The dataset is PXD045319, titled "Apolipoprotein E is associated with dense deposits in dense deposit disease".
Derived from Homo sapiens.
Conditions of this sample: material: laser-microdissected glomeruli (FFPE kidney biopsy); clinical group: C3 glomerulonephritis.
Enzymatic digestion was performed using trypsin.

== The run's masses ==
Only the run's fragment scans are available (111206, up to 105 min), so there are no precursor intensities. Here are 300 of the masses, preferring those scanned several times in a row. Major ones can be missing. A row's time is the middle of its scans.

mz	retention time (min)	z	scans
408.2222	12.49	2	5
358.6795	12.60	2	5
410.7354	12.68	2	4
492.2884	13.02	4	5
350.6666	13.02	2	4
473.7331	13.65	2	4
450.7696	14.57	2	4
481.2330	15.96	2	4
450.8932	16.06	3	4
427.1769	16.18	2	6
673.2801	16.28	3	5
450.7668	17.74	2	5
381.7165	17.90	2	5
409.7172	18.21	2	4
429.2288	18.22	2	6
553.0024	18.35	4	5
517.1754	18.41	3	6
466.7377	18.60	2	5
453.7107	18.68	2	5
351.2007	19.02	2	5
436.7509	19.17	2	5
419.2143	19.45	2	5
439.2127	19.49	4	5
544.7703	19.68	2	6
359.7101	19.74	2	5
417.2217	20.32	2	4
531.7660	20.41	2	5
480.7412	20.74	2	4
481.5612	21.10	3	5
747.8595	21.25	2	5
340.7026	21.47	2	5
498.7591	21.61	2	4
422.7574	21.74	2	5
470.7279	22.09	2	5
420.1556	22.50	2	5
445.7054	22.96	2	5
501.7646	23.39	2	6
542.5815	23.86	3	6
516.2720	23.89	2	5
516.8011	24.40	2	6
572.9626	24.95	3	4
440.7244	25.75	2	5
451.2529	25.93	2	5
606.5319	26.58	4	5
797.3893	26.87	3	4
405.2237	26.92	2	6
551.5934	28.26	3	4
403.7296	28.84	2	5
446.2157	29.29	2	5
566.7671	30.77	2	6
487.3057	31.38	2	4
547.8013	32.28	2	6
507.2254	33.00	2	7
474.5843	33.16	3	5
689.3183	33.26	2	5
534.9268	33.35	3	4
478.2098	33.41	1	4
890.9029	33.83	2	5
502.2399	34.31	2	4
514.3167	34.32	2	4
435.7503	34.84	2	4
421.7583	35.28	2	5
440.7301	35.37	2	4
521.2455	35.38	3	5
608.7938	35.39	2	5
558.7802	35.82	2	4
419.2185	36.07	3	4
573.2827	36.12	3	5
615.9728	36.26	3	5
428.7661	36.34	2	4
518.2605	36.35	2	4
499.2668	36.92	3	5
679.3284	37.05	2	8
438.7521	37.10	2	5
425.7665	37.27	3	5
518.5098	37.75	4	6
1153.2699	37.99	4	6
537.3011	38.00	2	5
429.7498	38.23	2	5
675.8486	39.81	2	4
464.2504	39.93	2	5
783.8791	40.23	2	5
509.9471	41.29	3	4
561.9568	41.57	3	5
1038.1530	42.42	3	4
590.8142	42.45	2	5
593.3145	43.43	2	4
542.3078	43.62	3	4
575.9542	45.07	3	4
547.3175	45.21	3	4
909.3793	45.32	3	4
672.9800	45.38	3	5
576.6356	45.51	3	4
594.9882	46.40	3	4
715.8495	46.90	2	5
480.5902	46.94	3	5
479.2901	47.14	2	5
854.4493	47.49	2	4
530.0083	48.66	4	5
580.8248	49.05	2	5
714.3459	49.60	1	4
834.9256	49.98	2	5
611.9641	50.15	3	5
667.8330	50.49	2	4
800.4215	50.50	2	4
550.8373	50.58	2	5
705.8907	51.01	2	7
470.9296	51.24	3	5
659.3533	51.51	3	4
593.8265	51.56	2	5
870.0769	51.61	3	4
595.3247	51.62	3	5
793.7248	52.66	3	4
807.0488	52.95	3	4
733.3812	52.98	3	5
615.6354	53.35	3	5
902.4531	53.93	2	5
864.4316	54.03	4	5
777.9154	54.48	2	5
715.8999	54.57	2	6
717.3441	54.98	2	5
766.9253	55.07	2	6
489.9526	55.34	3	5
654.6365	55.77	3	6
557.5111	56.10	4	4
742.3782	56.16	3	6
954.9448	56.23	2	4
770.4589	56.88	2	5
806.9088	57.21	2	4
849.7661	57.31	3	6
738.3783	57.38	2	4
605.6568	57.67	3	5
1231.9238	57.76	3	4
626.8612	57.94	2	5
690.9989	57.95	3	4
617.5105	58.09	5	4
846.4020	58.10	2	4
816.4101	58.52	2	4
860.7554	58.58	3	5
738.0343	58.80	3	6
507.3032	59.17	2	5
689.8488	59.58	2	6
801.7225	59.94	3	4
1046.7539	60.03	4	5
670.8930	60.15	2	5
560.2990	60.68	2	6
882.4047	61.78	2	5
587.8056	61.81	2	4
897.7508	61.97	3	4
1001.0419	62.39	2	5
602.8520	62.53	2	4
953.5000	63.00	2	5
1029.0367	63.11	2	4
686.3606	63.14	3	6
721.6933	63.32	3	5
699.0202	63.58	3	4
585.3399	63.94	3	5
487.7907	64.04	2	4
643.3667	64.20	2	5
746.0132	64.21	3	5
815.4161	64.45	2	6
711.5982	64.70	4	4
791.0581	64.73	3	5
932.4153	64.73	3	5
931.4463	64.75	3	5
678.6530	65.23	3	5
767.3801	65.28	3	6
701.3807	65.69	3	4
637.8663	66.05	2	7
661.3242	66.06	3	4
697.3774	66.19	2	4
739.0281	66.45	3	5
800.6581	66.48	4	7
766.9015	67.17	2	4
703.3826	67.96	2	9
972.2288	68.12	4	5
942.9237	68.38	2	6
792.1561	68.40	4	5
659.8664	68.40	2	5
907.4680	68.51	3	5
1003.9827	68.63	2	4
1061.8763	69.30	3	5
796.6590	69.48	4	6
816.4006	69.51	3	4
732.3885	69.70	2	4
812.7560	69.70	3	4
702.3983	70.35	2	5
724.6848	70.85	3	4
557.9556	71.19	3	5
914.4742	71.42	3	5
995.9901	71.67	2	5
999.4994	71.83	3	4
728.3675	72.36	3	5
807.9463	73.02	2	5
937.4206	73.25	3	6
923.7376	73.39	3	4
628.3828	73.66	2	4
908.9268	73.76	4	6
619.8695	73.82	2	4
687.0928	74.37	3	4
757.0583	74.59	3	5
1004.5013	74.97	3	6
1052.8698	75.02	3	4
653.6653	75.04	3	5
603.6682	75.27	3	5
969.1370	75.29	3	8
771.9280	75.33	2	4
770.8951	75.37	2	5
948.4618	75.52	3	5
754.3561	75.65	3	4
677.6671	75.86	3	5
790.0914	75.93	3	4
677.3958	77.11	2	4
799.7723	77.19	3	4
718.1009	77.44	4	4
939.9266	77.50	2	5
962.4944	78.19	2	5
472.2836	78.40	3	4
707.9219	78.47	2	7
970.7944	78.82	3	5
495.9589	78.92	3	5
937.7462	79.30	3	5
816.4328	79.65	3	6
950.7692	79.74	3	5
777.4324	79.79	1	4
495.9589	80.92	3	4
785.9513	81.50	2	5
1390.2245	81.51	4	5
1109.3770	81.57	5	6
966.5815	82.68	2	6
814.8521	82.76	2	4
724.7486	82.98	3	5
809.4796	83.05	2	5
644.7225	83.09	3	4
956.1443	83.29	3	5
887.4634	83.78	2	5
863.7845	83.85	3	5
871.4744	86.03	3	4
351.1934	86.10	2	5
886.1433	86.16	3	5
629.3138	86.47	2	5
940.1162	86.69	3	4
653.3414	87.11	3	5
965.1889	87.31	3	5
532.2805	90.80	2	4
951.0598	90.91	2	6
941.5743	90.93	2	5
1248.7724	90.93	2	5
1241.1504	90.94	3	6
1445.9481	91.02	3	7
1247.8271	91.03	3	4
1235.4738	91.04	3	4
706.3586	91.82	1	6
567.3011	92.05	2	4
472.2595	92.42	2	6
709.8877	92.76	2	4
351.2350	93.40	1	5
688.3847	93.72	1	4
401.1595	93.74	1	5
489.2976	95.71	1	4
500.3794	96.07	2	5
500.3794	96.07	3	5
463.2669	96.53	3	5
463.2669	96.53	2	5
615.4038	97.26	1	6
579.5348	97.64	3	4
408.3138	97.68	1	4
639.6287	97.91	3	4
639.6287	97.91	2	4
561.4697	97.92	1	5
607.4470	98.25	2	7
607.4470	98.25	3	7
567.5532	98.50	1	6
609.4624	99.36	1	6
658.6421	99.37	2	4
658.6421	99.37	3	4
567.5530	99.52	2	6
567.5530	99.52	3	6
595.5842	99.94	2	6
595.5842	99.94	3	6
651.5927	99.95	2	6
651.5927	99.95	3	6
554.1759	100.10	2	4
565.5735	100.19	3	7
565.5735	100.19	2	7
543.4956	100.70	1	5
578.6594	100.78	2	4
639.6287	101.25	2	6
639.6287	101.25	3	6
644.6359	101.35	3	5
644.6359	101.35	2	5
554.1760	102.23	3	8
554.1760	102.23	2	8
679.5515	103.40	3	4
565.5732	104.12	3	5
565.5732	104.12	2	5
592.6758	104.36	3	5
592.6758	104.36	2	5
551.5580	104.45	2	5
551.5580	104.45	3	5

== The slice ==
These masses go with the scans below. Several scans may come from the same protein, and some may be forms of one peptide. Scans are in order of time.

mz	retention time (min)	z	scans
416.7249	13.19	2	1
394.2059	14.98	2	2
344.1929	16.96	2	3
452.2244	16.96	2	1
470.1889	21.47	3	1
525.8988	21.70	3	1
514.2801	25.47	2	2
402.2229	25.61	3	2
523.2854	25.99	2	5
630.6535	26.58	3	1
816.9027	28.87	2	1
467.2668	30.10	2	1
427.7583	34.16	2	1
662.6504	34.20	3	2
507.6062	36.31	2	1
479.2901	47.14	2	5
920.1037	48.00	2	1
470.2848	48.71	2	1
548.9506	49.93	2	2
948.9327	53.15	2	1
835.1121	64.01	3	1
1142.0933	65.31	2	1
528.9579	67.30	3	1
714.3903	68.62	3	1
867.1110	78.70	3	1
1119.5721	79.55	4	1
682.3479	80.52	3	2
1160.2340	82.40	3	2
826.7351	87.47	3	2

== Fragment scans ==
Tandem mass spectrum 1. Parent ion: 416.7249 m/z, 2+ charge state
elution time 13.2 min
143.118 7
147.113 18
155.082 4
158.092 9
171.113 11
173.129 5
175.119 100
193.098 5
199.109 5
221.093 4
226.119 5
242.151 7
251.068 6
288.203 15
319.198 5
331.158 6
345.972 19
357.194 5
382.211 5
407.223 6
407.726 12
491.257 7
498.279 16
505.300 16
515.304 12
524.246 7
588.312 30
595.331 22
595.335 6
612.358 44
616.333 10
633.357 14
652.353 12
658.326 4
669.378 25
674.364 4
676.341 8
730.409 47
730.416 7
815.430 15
Peak identities:
175.119: y1 +R
515.304: y4 +PSR
612.358: y5 +P
669.378: y6 +G
221.093: b2 +YG
658.326: b6
158.092: y1-17
498.279: y4-17
595.331: y5-17
652.353: y6-17
193.098: a2
155.082: internal-GP
ID: YGPPSRR - 0.70

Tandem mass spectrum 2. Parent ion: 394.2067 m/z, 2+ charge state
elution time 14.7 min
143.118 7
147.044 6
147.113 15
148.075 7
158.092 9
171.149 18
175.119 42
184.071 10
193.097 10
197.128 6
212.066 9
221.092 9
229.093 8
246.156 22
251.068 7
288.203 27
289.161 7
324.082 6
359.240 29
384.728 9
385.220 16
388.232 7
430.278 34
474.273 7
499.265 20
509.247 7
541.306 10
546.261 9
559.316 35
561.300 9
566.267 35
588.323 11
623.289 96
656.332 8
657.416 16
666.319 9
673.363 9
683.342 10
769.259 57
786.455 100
Peak identities:
175.119: y1 +R
246.156: y2 +A
359.240: y3 +L
430.278: y4 +A
559.316: y5 +E
673.363: y6 +N
229.093: b2 +NN
158.092: y1-17
541.306: y5-18
656.332: y6-17
212.066: b2-17
ID: NNEALAR - 0.99

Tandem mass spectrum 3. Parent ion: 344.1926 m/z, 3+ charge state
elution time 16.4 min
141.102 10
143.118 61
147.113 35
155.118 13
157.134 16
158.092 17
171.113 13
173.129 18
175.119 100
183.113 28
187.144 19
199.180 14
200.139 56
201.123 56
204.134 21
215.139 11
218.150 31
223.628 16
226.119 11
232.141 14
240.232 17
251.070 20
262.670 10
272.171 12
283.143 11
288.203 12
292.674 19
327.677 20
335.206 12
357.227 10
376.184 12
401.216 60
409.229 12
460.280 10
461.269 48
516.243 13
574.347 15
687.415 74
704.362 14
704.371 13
Peak identities:
175.119: y1 +R
223.628: y3^2 +N(deam)R
574.347: y4 +K
687.415: y5 +L
158.092: y1-17
201.123: a2
ID: DIDLKN(deam)RR - 0.75; alternatively DIDLKNR(cit)R - 0.15
Positional isomers that this scan does not fully resolve.

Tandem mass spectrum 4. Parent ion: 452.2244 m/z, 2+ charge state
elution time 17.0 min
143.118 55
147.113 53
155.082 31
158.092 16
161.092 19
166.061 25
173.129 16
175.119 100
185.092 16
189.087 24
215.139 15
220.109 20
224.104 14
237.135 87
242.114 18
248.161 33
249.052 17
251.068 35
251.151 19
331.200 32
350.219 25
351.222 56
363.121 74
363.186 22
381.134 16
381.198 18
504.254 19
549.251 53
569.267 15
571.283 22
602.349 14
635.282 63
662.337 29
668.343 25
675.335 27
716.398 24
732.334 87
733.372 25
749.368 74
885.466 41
Peak identities:
147.113: y1 +K
248.161: y2 +T
363.186: y3 +D
549.251: y5 +GE
662.337: y6 +L
749.368: y7 +S
155.082: b2 +GP
242.114: b3 +S
224.104: b3-18
ID: GPSLGEDTK - 0.99

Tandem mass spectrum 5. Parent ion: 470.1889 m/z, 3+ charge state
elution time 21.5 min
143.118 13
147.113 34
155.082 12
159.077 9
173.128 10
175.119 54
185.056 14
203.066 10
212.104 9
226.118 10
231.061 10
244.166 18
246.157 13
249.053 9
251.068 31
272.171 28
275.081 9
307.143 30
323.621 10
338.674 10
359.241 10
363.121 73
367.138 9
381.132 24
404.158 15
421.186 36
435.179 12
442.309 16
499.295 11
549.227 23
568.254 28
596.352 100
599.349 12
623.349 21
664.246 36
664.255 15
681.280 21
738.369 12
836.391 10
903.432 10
Peak identities:
147.113: y1 +K
307.143: y2 +C(cam)
421.186: y3 +N
568.254: y4 +F
681.280: b5
404.158: y3-17
435.179: b3-17
664.246: b5-17
367.138: internal-HND
ID: QWHNDC(cam)FNC(cam)K - 0.99

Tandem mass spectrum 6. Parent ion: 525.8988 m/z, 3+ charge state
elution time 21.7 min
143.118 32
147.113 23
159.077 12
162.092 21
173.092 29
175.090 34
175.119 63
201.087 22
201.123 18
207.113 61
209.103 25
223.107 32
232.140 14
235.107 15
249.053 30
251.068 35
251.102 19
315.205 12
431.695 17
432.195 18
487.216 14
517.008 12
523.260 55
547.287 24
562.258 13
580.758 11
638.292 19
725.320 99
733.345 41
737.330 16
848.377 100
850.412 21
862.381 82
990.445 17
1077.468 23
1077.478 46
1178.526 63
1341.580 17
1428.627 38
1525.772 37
Peak identities:
175.119: y1 +R
523.260: y4 +YGQ
638.292: y5 +D
725.320: y6 +S
862.381: y7 +H
431.695: y7^2
990.445: y8 +Q
1077.468: y9 +S
1178.526: y10 +T
1341.580: y11 +Y
1428.627: y12 +S
235.107: b2 +FS
487.216: y8-17^2
580.758: y10-18^2
207.113: a2
223.107: internal-SY-28
251.102: internal-SY
432.195: y7^2 iso1
ID: FSYTSQHSDYGQR - 0.99

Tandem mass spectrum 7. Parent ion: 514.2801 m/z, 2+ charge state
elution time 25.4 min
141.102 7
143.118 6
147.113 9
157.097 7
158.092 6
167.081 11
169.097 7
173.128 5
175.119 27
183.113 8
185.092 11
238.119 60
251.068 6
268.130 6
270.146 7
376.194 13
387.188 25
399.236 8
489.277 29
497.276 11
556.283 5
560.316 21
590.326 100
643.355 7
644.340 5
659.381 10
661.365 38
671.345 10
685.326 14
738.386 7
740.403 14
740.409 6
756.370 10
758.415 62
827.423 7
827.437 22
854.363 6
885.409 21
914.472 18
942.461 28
Peak identities: nothing assigned
ID: no reliable match

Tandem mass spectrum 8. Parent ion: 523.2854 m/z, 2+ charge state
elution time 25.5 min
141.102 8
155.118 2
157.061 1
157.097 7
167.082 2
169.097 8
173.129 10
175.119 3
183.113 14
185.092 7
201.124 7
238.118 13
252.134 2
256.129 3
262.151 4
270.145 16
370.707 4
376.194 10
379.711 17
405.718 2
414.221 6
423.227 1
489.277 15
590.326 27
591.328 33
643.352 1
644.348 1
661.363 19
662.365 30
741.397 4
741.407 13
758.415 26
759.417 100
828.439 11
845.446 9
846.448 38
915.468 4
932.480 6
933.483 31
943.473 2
Peak identities:
175.119: y1 +R
262.151: y2 +S
376.194: y3 +N
489.277: y4 +L
590.326: y5 +T
661.363: y6 +A
758.415: y7 +P
379.711: y7^2
845.446: y8 +S
423.227: y8^2
932.480: y9 +S
201.124: b2 +LS
643.352: y6-18
370.707: y7-18^2
414.221: y8-18^2
183.113: b2-18
270.145: b3-18
173.129: a2
238.118: internal-SPA-18
256.129: internal-SPA
ID: LSSPATLNSR - 0.99

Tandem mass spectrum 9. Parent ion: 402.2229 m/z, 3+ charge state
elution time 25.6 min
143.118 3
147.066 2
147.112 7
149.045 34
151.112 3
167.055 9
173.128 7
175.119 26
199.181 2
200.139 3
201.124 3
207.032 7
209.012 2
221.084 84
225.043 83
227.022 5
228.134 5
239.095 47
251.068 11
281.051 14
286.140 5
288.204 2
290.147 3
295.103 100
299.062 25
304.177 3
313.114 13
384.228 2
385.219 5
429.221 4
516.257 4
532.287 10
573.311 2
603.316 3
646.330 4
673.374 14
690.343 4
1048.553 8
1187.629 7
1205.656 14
Peak identities:
175.119: y1 +R
290.147: y2 +D
673.374: y5 +NLR
1048.553: y8 +FID
304.177: b2 +RF
532.287: b4 +ID
646.330: b5 +N
429.221: y3-17
ID: RFIDNLRDR - 0.90

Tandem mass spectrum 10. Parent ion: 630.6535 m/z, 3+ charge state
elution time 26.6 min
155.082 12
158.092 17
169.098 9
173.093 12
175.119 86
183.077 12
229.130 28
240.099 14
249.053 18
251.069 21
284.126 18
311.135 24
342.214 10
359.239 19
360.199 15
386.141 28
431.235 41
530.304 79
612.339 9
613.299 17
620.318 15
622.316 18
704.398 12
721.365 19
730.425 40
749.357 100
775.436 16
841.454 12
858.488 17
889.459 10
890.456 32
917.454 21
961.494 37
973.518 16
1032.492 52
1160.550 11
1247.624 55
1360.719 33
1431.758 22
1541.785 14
Peak identities:
175.119: y1 +R
360.199: y3 +GQ
431.235: y4 +A
530.304: y5 +V
730.425: y7 +TV
858.488: y8 +Q
973.518: y9 +D
620.318: b5
749.357: b6 +E
917.454: b8 +PA
1032.492: b9 +D
1160.550: b10 +Q
158.092: y1-17
612.339: y6-17
841.454: y8-17
721.365: b13-18^2
889.459: a8
169.098: internal-PA
284.126: internal-PAD
ID: TRFSQEPADQTVVAGQR - 0.99

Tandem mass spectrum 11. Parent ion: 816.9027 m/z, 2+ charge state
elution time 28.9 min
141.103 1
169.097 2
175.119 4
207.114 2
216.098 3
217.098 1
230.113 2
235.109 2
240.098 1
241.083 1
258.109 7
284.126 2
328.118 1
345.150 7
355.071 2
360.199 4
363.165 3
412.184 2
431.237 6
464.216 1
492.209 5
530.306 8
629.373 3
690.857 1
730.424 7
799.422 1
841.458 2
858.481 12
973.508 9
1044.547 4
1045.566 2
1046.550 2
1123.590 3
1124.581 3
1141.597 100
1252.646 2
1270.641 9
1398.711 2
Against scan 10, the neutral mass is about 257.15 Da lighter. Recurring here: that scan's y1, y3, y4, y5, y7, y8 and y9. Shifted by that mass: that scan's b5 to 363.165 (b3 here), b6 to 492.209 (b4 here).
Peak identities:
175.119: y1 +R
360.199: y3 +GQ
431.237: y4 +A
530.306: y5 +V
629.373: y6 +V
730.424: y7 +T
858.481: y8 +Q
973.508: y9 +D
1044.547: y10 +A
1141.597: y11 +P
1270.641: y12 +E
1398.711: y13 +Q
235.109: b2 +FS
363.165: b3 +Q
492.209: b4 +E
841.458: y8-17
1123.590: y11-18
1124.581: y11-17
217.098: b2-18
207.114: a2
464.216: a4
141.103: internal-PA-28
169.097: internal-PA
216.098: internal-SQ
230.113: internal-QT
240.098: internal-QE-18
258.109: internal-QE
284.126: internal-PAD
412.184: internal-PADQ
ID: FSQEPADQTVVAGQR - 0.99

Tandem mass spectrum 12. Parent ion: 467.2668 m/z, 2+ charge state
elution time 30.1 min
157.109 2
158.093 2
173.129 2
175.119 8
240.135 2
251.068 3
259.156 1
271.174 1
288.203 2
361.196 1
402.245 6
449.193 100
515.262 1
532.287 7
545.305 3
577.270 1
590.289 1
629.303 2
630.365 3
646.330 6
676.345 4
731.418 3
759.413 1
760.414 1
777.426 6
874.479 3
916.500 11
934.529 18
Compared with scan 9, this peptide measures about 271.13 Da lighter. Shared peaks include scan 9's b4, b5 and y1. Moved by the same mass: scan 9's y5 to 402.245 (y3 here), y8 to 777.426 (y6 here).
Peak identities:
175.119: y1 +R
288.203: y2 +L
402.245: y3 +N
777.426: y6 +FID
532.287: b4
646.330: b5 +N
759.413: b6 +L
157.109: y1-18
158.093: y1-17
271.174: y2-17
515.262: b4-17
629.303: b5-17
731.418: a6
ID: RFIDNLR - 0.99

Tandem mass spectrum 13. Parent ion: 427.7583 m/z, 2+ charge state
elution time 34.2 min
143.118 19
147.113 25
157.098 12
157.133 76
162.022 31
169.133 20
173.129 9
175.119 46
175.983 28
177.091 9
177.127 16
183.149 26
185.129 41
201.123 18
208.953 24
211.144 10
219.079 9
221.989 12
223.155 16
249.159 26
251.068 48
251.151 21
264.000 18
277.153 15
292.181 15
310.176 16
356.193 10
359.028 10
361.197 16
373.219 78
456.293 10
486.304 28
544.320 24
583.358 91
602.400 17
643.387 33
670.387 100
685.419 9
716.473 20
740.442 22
Peak identities:
175.119: y1 +R
373.219: y3 +PT
486.304: y4 +L
583.358: y5 +P
292.181: y5^2
670.387: y6 +S
185.129: b2 +AL
356.193: y3-17
157.133: a2
173.129: internal-LS-28
183.149: internal-PL-28
201.123: internal-LS
211.144: internal-PL
ID: ALSPLPTR - 0.99

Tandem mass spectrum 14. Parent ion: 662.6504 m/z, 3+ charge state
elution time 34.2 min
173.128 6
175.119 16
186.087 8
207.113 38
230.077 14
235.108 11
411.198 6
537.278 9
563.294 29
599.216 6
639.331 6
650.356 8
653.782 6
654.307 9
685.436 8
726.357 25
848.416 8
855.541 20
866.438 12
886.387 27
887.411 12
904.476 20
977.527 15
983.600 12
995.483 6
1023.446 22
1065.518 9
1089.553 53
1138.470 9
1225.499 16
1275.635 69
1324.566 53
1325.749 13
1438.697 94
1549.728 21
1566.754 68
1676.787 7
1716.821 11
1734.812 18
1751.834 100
Peak identities:
904.476: y8
1089.553: y10 +GQ
1275.635: y11 +W
1438.697: y12 +Y
1566.754: y13 +Q
1751.834: y15 +GQ
235.108: b2 +AY
1549.728: y13-17
1734.812: y15-17
207.113: a2
186.087: internal-GQ
ID: AYGQQYWGQPGNR(me)GGYR(me) - 0.35

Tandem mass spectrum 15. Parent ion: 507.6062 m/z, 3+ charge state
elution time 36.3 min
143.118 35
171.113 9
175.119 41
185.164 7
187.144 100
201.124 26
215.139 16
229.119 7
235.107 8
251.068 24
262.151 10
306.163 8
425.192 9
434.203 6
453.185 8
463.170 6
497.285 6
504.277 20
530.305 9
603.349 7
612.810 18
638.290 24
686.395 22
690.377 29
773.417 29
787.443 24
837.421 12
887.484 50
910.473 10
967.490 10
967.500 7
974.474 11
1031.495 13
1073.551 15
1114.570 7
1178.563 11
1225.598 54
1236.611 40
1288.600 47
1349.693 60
Peak identities:
175.119: y1 +R
497.285: y5
887.484: y8 +YRA
1073.551: y10 +AD
1236.611: y11 +Y
1349.693: y12 +L
171.113: b2 +AV
143.118: a2
ID: AVLYADYRAPGPAR selected as M+1 - 0.55

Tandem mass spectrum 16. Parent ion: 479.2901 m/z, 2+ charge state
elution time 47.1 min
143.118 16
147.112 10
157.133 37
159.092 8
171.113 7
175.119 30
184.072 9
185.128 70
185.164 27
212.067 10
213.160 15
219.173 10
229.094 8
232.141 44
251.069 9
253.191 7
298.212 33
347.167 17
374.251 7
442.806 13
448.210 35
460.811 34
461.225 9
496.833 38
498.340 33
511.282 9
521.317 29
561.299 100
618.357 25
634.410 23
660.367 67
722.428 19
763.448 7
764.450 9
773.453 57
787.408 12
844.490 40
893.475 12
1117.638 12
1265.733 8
Peak identities:
175.119: y1 +R
232.141: y2 +G
347.167: y3 +D
561.299: y5 +IT
660.367: y6 +V
773.453: y7 +L
844.490: y8 +A
185.128: b2 +IA
298.212: b3 +L
157.133: a2
185.164: internal-LV-28
213.160: internal-LV
ID: IALVITDGR - 0.99

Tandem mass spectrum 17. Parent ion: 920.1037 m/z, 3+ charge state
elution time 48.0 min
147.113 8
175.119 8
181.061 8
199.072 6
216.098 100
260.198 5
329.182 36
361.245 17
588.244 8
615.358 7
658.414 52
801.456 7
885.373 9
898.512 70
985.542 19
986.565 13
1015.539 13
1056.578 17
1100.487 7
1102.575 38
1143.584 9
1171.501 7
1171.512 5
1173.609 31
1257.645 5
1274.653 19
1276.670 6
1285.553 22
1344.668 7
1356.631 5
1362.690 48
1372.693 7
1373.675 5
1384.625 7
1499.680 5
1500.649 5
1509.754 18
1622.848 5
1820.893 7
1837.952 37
Peak identities: nothing assigned
ID: no reliable match

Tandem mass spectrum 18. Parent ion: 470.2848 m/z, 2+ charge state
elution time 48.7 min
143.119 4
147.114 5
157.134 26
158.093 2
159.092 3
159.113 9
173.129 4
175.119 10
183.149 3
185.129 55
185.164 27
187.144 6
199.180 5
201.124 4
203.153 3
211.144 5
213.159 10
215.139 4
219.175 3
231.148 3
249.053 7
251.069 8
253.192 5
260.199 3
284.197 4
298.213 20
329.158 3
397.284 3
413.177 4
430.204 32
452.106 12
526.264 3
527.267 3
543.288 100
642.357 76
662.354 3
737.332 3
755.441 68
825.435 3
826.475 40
Compared with scan 16, the neutral mass is about 18.01 Da lighter. The peaks in common include scan 16's b2, b3 and y1. Shifted by that mass: that scan's y3 to 329.158, y5 to 543.288, y6 to 642.357, y7 to 755.441, y8 to 826.475.
Peak identities:
175.119: y1 +R
329.158: y3 +D(-h2o)G
430.204: y4 +T
543.288: y5 +I
642.357: y6 +V
755.441: y7 +L
826.475: y8 +A
185.129: b2 +IA
298.213: b3 +L
397.284: b4 +V
158.093: y1-17
413.177: y4-17
526.264: y5-17
157.134: a2
185.164: internal-LV-28
187.144: internal-IT-28
213.159: internal-LV
215.139: internal-IT
284.197: internal-ALV
ID: IALVITD(-h2o)GR - 0.75; alternatively IALVIT(-h2o)DGR - 0.10
Positional isomers that this scan does not fully resolve.

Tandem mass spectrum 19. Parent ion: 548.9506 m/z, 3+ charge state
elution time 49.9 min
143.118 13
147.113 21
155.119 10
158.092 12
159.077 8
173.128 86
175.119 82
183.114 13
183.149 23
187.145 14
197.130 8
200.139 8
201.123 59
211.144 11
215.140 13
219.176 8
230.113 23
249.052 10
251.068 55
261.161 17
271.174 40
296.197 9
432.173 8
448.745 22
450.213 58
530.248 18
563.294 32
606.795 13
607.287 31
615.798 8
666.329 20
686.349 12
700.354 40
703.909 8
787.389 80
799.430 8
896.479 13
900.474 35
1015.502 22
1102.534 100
Peak identities:
175.119: y1 +R
450.213: y4 +GSM
563.294: y5 +I
700.354: y6 +H
787.389: y7 +S
900.474: y8 +I
1015.502: y9 +D
1102.534: y10 +S
615.798: y11^2 +Q
666.329: y12^2 +T
201.123: b2 +LS
158.092: y1-17
606.795: y11-18^2
607.287: y11-17^2
183.114: b2-18
296.197: b3-18
173.128: a2
187.145: internal-LT-28
197.130: internal-LT-18
215.140: internal-LT
230.113: internal-TQ
432.173: internal-TQSD
ID: LSLTQSDISHIGSMR - 0.99

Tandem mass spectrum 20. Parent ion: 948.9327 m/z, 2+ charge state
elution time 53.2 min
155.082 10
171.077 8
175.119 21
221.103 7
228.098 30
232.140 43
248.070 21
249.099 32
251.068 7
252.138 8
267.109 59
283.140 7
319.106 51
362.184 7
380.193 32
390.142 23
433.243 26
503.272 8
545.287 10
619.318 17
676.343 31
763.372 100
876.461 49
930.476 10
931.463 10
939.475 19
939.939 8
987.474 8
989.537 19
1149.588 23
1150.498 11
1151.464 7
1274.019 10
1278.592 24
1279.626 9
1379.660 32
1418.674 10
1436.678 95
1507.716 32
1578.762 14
Peak identities: nothing assigned
ID: none found

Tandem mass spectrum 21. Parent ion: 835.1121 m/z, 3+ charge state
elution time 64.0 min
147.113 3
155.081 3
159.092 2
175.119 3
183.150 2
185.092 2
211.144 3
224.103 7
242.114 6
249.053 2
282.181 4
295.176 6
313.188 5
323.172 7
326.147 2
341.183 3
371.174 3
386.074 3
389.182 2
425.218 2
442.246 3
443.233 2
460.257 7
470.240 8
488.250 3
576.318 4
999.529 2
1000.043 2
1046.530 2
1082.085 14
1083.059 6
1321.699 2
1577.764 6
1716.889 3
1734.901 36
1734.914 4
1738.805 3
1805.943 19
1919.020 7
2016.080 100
Peak identities:
147.113: y1 +K
576.318: y5
1734.901: y18
1805.943: y19 +A
1919.020: y20 +L
2016.080: y21 +P
1082.085: y22^2 +F
155.081: b2 +GP
242.114: b3 +S
341.183: b4 +V
488.250: b5 +F
1716.889: y18-18
999.529: y21-18^2
224.103: b3-18
323.172: b4-18
470.240: b5-18
313.188: a4
460.257: a5
183.150: internal-PL-28
185.092: internal-PS
211.144: internal-PL
282.181: internal-PLA
ID: GPSVFPLAPSSK(me)STSGGTAALGC(cam)LVK - 0.35

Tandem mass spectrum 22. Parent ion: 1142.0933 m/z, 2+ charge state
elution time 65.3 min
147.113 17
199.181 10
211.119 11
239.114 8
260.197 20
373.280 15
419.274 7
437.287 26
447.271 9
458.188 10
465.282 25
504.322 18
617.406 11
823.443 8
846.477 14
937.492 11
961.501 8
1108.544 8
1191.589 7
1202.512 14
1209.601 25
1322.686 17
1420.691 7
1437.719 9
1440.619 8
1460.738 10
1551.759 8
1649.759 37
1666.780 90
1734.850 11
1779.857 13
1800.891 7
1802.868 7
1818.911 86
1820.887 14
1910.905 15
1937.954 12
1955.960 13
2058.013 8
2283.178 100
Peak identities:
147.113: y1 +K
260.197: y2 +I
373.280: y3 +L
504.322: y4 +M
617.406: y5 +I
846.477: y7 +ND
961.501: y8 +D
1460.738: y13
1818.911: y16 +PNF
1955.960: y17 +H
465.282: b4
823.443: b7 +PNF
937.492: b8 +N
1108.544: b10 +GN
1209.601: b11 +T
1322.686: b12 +L
1437.719: b13 +D
1551.759: b14 +N
1666.780: b15 +D
1779.857: b16 +I
1910.905: b17 +M
1800.891: y16-18
1937.954: y17-18
447.271: b4-18
1191.589: b11-18
1420.691: b13-17
1649.759: b15-17
199.181: a2
437.287: a4
2283.178: p
211.119: internal-TH-28
239.114: internal-TH
458.188: internal-LDND
ID: IITHPNFNGNTLDNDIMLIK - 0.99

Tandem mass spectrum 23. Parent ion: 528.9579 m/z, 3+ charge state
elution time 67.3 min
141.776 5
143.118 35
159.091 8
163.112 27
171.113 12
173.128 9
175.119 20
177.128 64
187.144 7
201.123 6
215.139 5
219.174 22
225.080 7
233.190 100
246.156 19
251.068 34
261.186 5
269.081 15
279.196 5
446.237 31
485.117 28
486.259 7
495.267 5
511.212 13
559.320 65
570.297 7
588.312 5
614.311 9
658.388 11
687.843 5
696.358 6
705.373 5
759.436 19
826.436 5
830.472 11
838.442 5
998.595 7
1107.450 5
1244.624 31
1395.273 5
Peak identities:
175.119: y1 +R
246.156: y2 +A
446.237: y4 +AE
559.320: y5 +L
658.388: y6 +V
759.436: y7 +T
830.472: y8 +A
171.113: b2 +GL
826.436: b9
143.118: a2
ID: GLLTDSPAATVLAEAR - 0.99

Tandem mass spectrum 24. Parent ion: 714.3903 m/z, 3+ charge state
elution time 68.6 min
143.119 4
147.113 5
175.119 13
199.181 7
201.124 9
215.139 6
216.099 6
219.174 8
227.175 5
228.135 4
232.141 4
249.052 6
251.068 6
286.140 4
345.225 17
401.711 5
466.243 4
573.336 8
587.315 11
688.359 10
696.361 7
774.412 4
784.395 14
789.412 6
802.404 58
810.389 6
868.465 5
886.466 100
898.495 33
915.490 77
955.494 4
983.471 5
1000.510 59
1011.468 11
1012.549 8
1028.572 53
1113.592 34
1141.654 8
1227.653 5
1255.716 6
Peak identities:
175.119: y1 +R
232.141: y2 +G
345.225: y3 +I
573.336: y5 +LD
688.359: y6 +D
789.412: y7 +T
886.466: y8 +P
1000.510: y9 +N
1113.592: y10 +I
587.315: b5
802.404: b7 +SQ
401.711: b7^2
915.490: b8 +L
1028.572: b9 +L
1141.654: b10 +I
1255.716: b11 +N
983.471: y9-17
784.395: b7-18
774.412: a7
199.181: internal-LL-28
201.124: internal-TV
216.099: internal-SQ
227.175: internal-LL
228.135: internal-IN
286.140: internal-DIG
ID: RETTVSQLLINPTDLDIGR - 0.99

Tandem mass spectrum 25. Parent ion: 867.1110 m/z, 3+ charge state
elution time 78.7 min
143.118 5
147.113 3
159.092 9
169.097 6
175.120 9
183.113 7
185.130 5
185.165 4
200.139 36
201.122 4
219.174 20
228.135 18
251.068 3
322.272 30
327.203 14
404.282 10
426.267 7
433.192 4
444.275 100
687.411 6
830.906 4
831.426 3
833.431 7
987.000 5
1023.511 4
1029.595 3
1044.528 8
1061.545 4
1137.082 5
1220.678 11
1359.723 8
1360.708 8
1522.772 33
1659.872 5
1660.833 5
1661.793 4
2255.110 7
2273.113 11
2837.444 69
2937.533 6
Peak identities: nothing assigned
ID: unknown

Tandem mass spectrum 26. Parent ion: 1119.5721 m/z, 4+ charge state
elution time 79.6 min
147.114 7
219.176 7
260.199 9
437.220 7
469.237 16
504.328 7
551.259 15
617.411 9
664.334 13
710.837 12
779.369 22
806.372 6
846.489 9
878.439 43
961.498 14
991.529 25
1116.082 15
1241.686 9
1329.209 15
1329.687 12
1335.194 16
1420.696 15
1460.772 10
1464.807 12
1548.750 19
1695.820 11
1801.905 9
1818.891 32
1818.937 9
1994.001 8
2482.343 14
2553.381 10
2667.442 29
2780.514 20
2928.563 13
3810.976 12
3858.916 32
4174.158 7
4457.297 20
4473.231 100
Compared with scan 22, the neutral mass is about 2192.09 Da heavier. Recurring here: that scan's y1, y2, y4, y5, y7, y8 and y16. Shifted by that mass: scan 22's b15 to 3858.916 (b35 here).
Peak identities:
147.114: y1 +K
260.199: y2 +I
504.328: y4 +ML
617.411: y5 +I
846.489: y7 +ND
961.498: y8 +D
1460.772: y13
1818.891: y16 +PNF
2482.343: y22
1241.686: y22^2
2553.381: y23 +A
2667.442: y24 +N
2780.514: y25 +I
437.220: b4
551.259: b5 +N
664.334: b6 +I
779.369: b7 +D
878.439: b8 +V
991.529: b9 +L
1420.696: b13
710.837: b13^2
1548.750: b14 +Q
1695.820: b15 +F
1994.001: b18 +INA
1329.209: b24^2
3858.916: b35
1329.687: y12-17
1801.905: y16-17
ID: LGEHNIDVLEGNEQFINAAKIITHPNFNGNTLDNDIMLIK - 0.90

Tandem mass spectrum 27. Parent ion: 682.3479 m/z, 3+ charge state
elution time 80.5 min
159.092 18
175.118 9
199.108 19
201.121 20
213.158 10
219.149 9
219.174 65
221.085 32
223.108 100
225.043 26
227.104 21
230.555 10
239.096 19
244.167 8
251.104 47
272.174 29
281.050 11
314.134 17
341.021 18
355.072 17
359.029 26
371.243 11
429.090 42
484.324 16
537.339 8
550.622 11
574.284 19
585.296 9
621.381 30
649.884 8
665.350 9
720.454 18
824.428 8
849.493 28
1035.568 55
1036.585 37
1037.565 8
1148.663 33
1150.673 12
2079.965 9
Peak identities:
175.118: y1 +R
272.174: y2 +P
371.243: y3 +V
484.324: y4 +L
621.381: y5 +H
720.454: y6 +V
849.493: y7 +E
1035.568: y8 +W
1148.663: y9 +L
824.428: y13^2
251.104: b2 +SY
223.108: a2
199.108: internal-PE-28
213.158: internal-LV
227.104: internal-PE
314.134: internal-PES
159.092: Imm-W
ID: SYFPESWLWEVHLVPR - 0.99

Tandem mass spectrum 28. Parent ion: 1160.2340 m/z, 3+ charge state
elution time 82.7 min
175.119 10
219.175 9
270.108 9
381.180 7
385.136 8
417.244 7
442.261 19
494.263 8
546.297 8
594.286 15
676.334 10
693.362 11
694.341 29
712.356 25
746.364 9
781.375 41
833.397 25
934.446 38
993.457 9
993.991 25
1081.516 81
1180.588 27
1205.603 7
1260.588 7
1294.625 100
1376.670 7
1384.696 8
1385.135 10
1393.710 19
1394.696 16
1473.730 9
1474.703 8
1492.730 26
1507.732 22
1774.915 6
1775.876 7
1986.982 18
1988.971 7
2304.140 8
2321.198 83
Peak identities:
175.119: y1 +R
417.244: y3 +LE
546.297: y4 +E
746.364: y6 +AE
833.397: y7 +S
934.446: y8 +T
1081.516: y9 +F
1180.588: y10 +V
1294.625: y11 +N
1393.710: y12 +V
1507.732: y13 +N
1774.915: y16 +GPL
1986.982: y18 +PD
993.991: y18^2
712.356: b7
1205.603: b12
1492.730: b15 +SAE
1376.670: y12-17
694.341: b7-18
1474.703: b15-18
270.108: internal-GPD
385.136: internal-GPDD
494.263: internal-PGPEL
594.286: internal-PDGPLN
ID: LGPDDTLPGPELSAEPDGPLNVNVFTSAEELER - 0.90

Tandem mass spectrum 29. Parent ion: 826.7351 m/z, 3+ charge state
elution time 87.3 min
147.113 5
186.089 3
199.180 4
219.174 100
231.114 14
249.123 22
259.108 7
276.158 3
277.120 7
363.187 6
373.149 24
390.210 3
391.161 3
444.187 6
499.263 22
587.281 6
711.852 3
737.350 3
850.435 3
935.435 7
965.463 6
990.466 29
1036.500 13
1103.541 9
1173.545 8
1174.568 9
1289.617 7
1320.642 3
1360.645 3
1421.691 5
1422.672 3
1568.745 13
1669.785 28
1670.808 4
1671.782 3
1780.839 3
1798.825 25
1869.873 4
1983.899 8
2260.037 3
Peak identities:
1103.541: y17^2
1869.873: b16
935.435: b16^2
1983.899: b17 +N
2260.037: y18-17
1173.545: y19-18^2
ID: ISAAGYPSRWAYHDFFNRYR selected as M+1 - 0.40

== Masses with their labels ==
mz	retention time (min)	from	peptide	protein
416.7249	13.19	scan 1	YGPPSRR (uncertain)	SRSF1, if the peptide is right
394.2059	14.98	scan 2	NNEALAR	ITGAV
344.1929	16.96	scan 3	DIDLKN(deam)RR (site uncertain)	SRSF1
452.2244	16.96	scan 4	GPSLGEDTK	MAPT
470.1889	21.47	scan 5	QWHNDC(cam)FNC(cam)K	FHL2
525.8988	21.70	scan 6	FSYTSQHSDYGQR	KIRREL1
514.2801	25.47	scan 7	unknown	-
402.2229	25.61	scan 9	RFIDNLRDR	COL6A1
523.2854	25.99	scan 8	LSSPATLNSR	Trypsin (P00761) of Sus scrofa, a contaminant
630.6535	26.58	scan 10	TRFSQEPADQTVVAGQR	KIRREL1
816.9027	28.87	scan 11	FSQEPADQTVVAGQR	KIRREL1
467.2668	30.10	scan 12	RFIDNLR	COL6A1
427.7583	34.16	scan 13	ALSPLPTR	PHLDB1
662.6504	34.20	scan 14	AYGQQYWGQPGNR(me)GGYR(me) (only a guess)	HNRNPUL2, if the peptide is right
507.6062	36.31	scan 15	AVLYADYRAPGPAR selected as M+1 (uncertain)	KIRREL1, if the peptide is right
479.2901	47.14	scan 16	IALVITDGR	COL6A1
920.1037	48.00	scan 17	unknown	-
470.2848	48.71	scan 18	IALVITD(-h2o)GR (site uncertain)	COL6A1
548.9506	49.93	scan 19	LSLTQSDISHIGSMR	MACROH2A2
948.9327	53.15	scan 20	unknown	-
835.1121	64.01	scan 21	GPSVFPLAPSSK(me)STSGGTAALGC(cam)LVK (only a guess)	Immunoglobulin gamma-1 heavy chain (P0DOX5) (or a close relative), if the peptide is right
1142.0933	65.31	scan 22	IITHPNFNGNTLDNDIMLIK	Trypsin (P00761) of Sus scrofa, a contaminant
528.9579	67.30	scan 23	GLLTDSPAATVLAEAR	PHLDB1
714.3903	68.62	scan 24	RETTVSQLLINPTDLDIGR	KIRREL1
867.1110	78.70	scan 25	unknown	-
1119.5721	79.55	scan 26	LGEHNIDVLEGNEQFINAAKIITHPNFNGNTLDNDIMLIK	Trypsin (P00761) of Sus scrofa, a contaminant
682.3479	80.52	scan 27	SYFPESWLWEVHLVPR	C5
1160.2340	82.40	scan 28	LGPDDTLPGPELSAEPDGPLNVNVFTSAEELER	EVA1B
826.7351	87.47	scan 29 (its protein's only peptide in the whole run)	ISAAGYPSRWAYHDFFNRYR selected as M+1 (only a guess)	MYO5B, if the peptide is right (rests on one peptide)

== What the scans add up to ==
- Scans 6, 10, 11 and 24: 4 peptides of Kin of IRRE-like protein 1 (KIRREL1, Q96J84). These scans cover residues 21-37, 178-196 and 736-748 of its 757 residues. Scan 15 may belong here too.
- Scans 8, 22 and 26: 3 peptides of Trypsin (P00761, Sus scrofa), a common contaminant. These scans cover residues 58-107 of its 231 residues.
- Scans 9, 12, 16 and 18: 3 peptides of Collagen alpha-1(VI) chain (COL6A1, P12109). These scans cover residues 68-76 and 723-731 of its 1028 residues.
- Scans 13 and 23: 2 peptides of Pleckstrin homology-like domain family B member 1 (PHLDB1, Q86UU1). These scans cover residues 329-344 and 468-475 of its 1377 residues.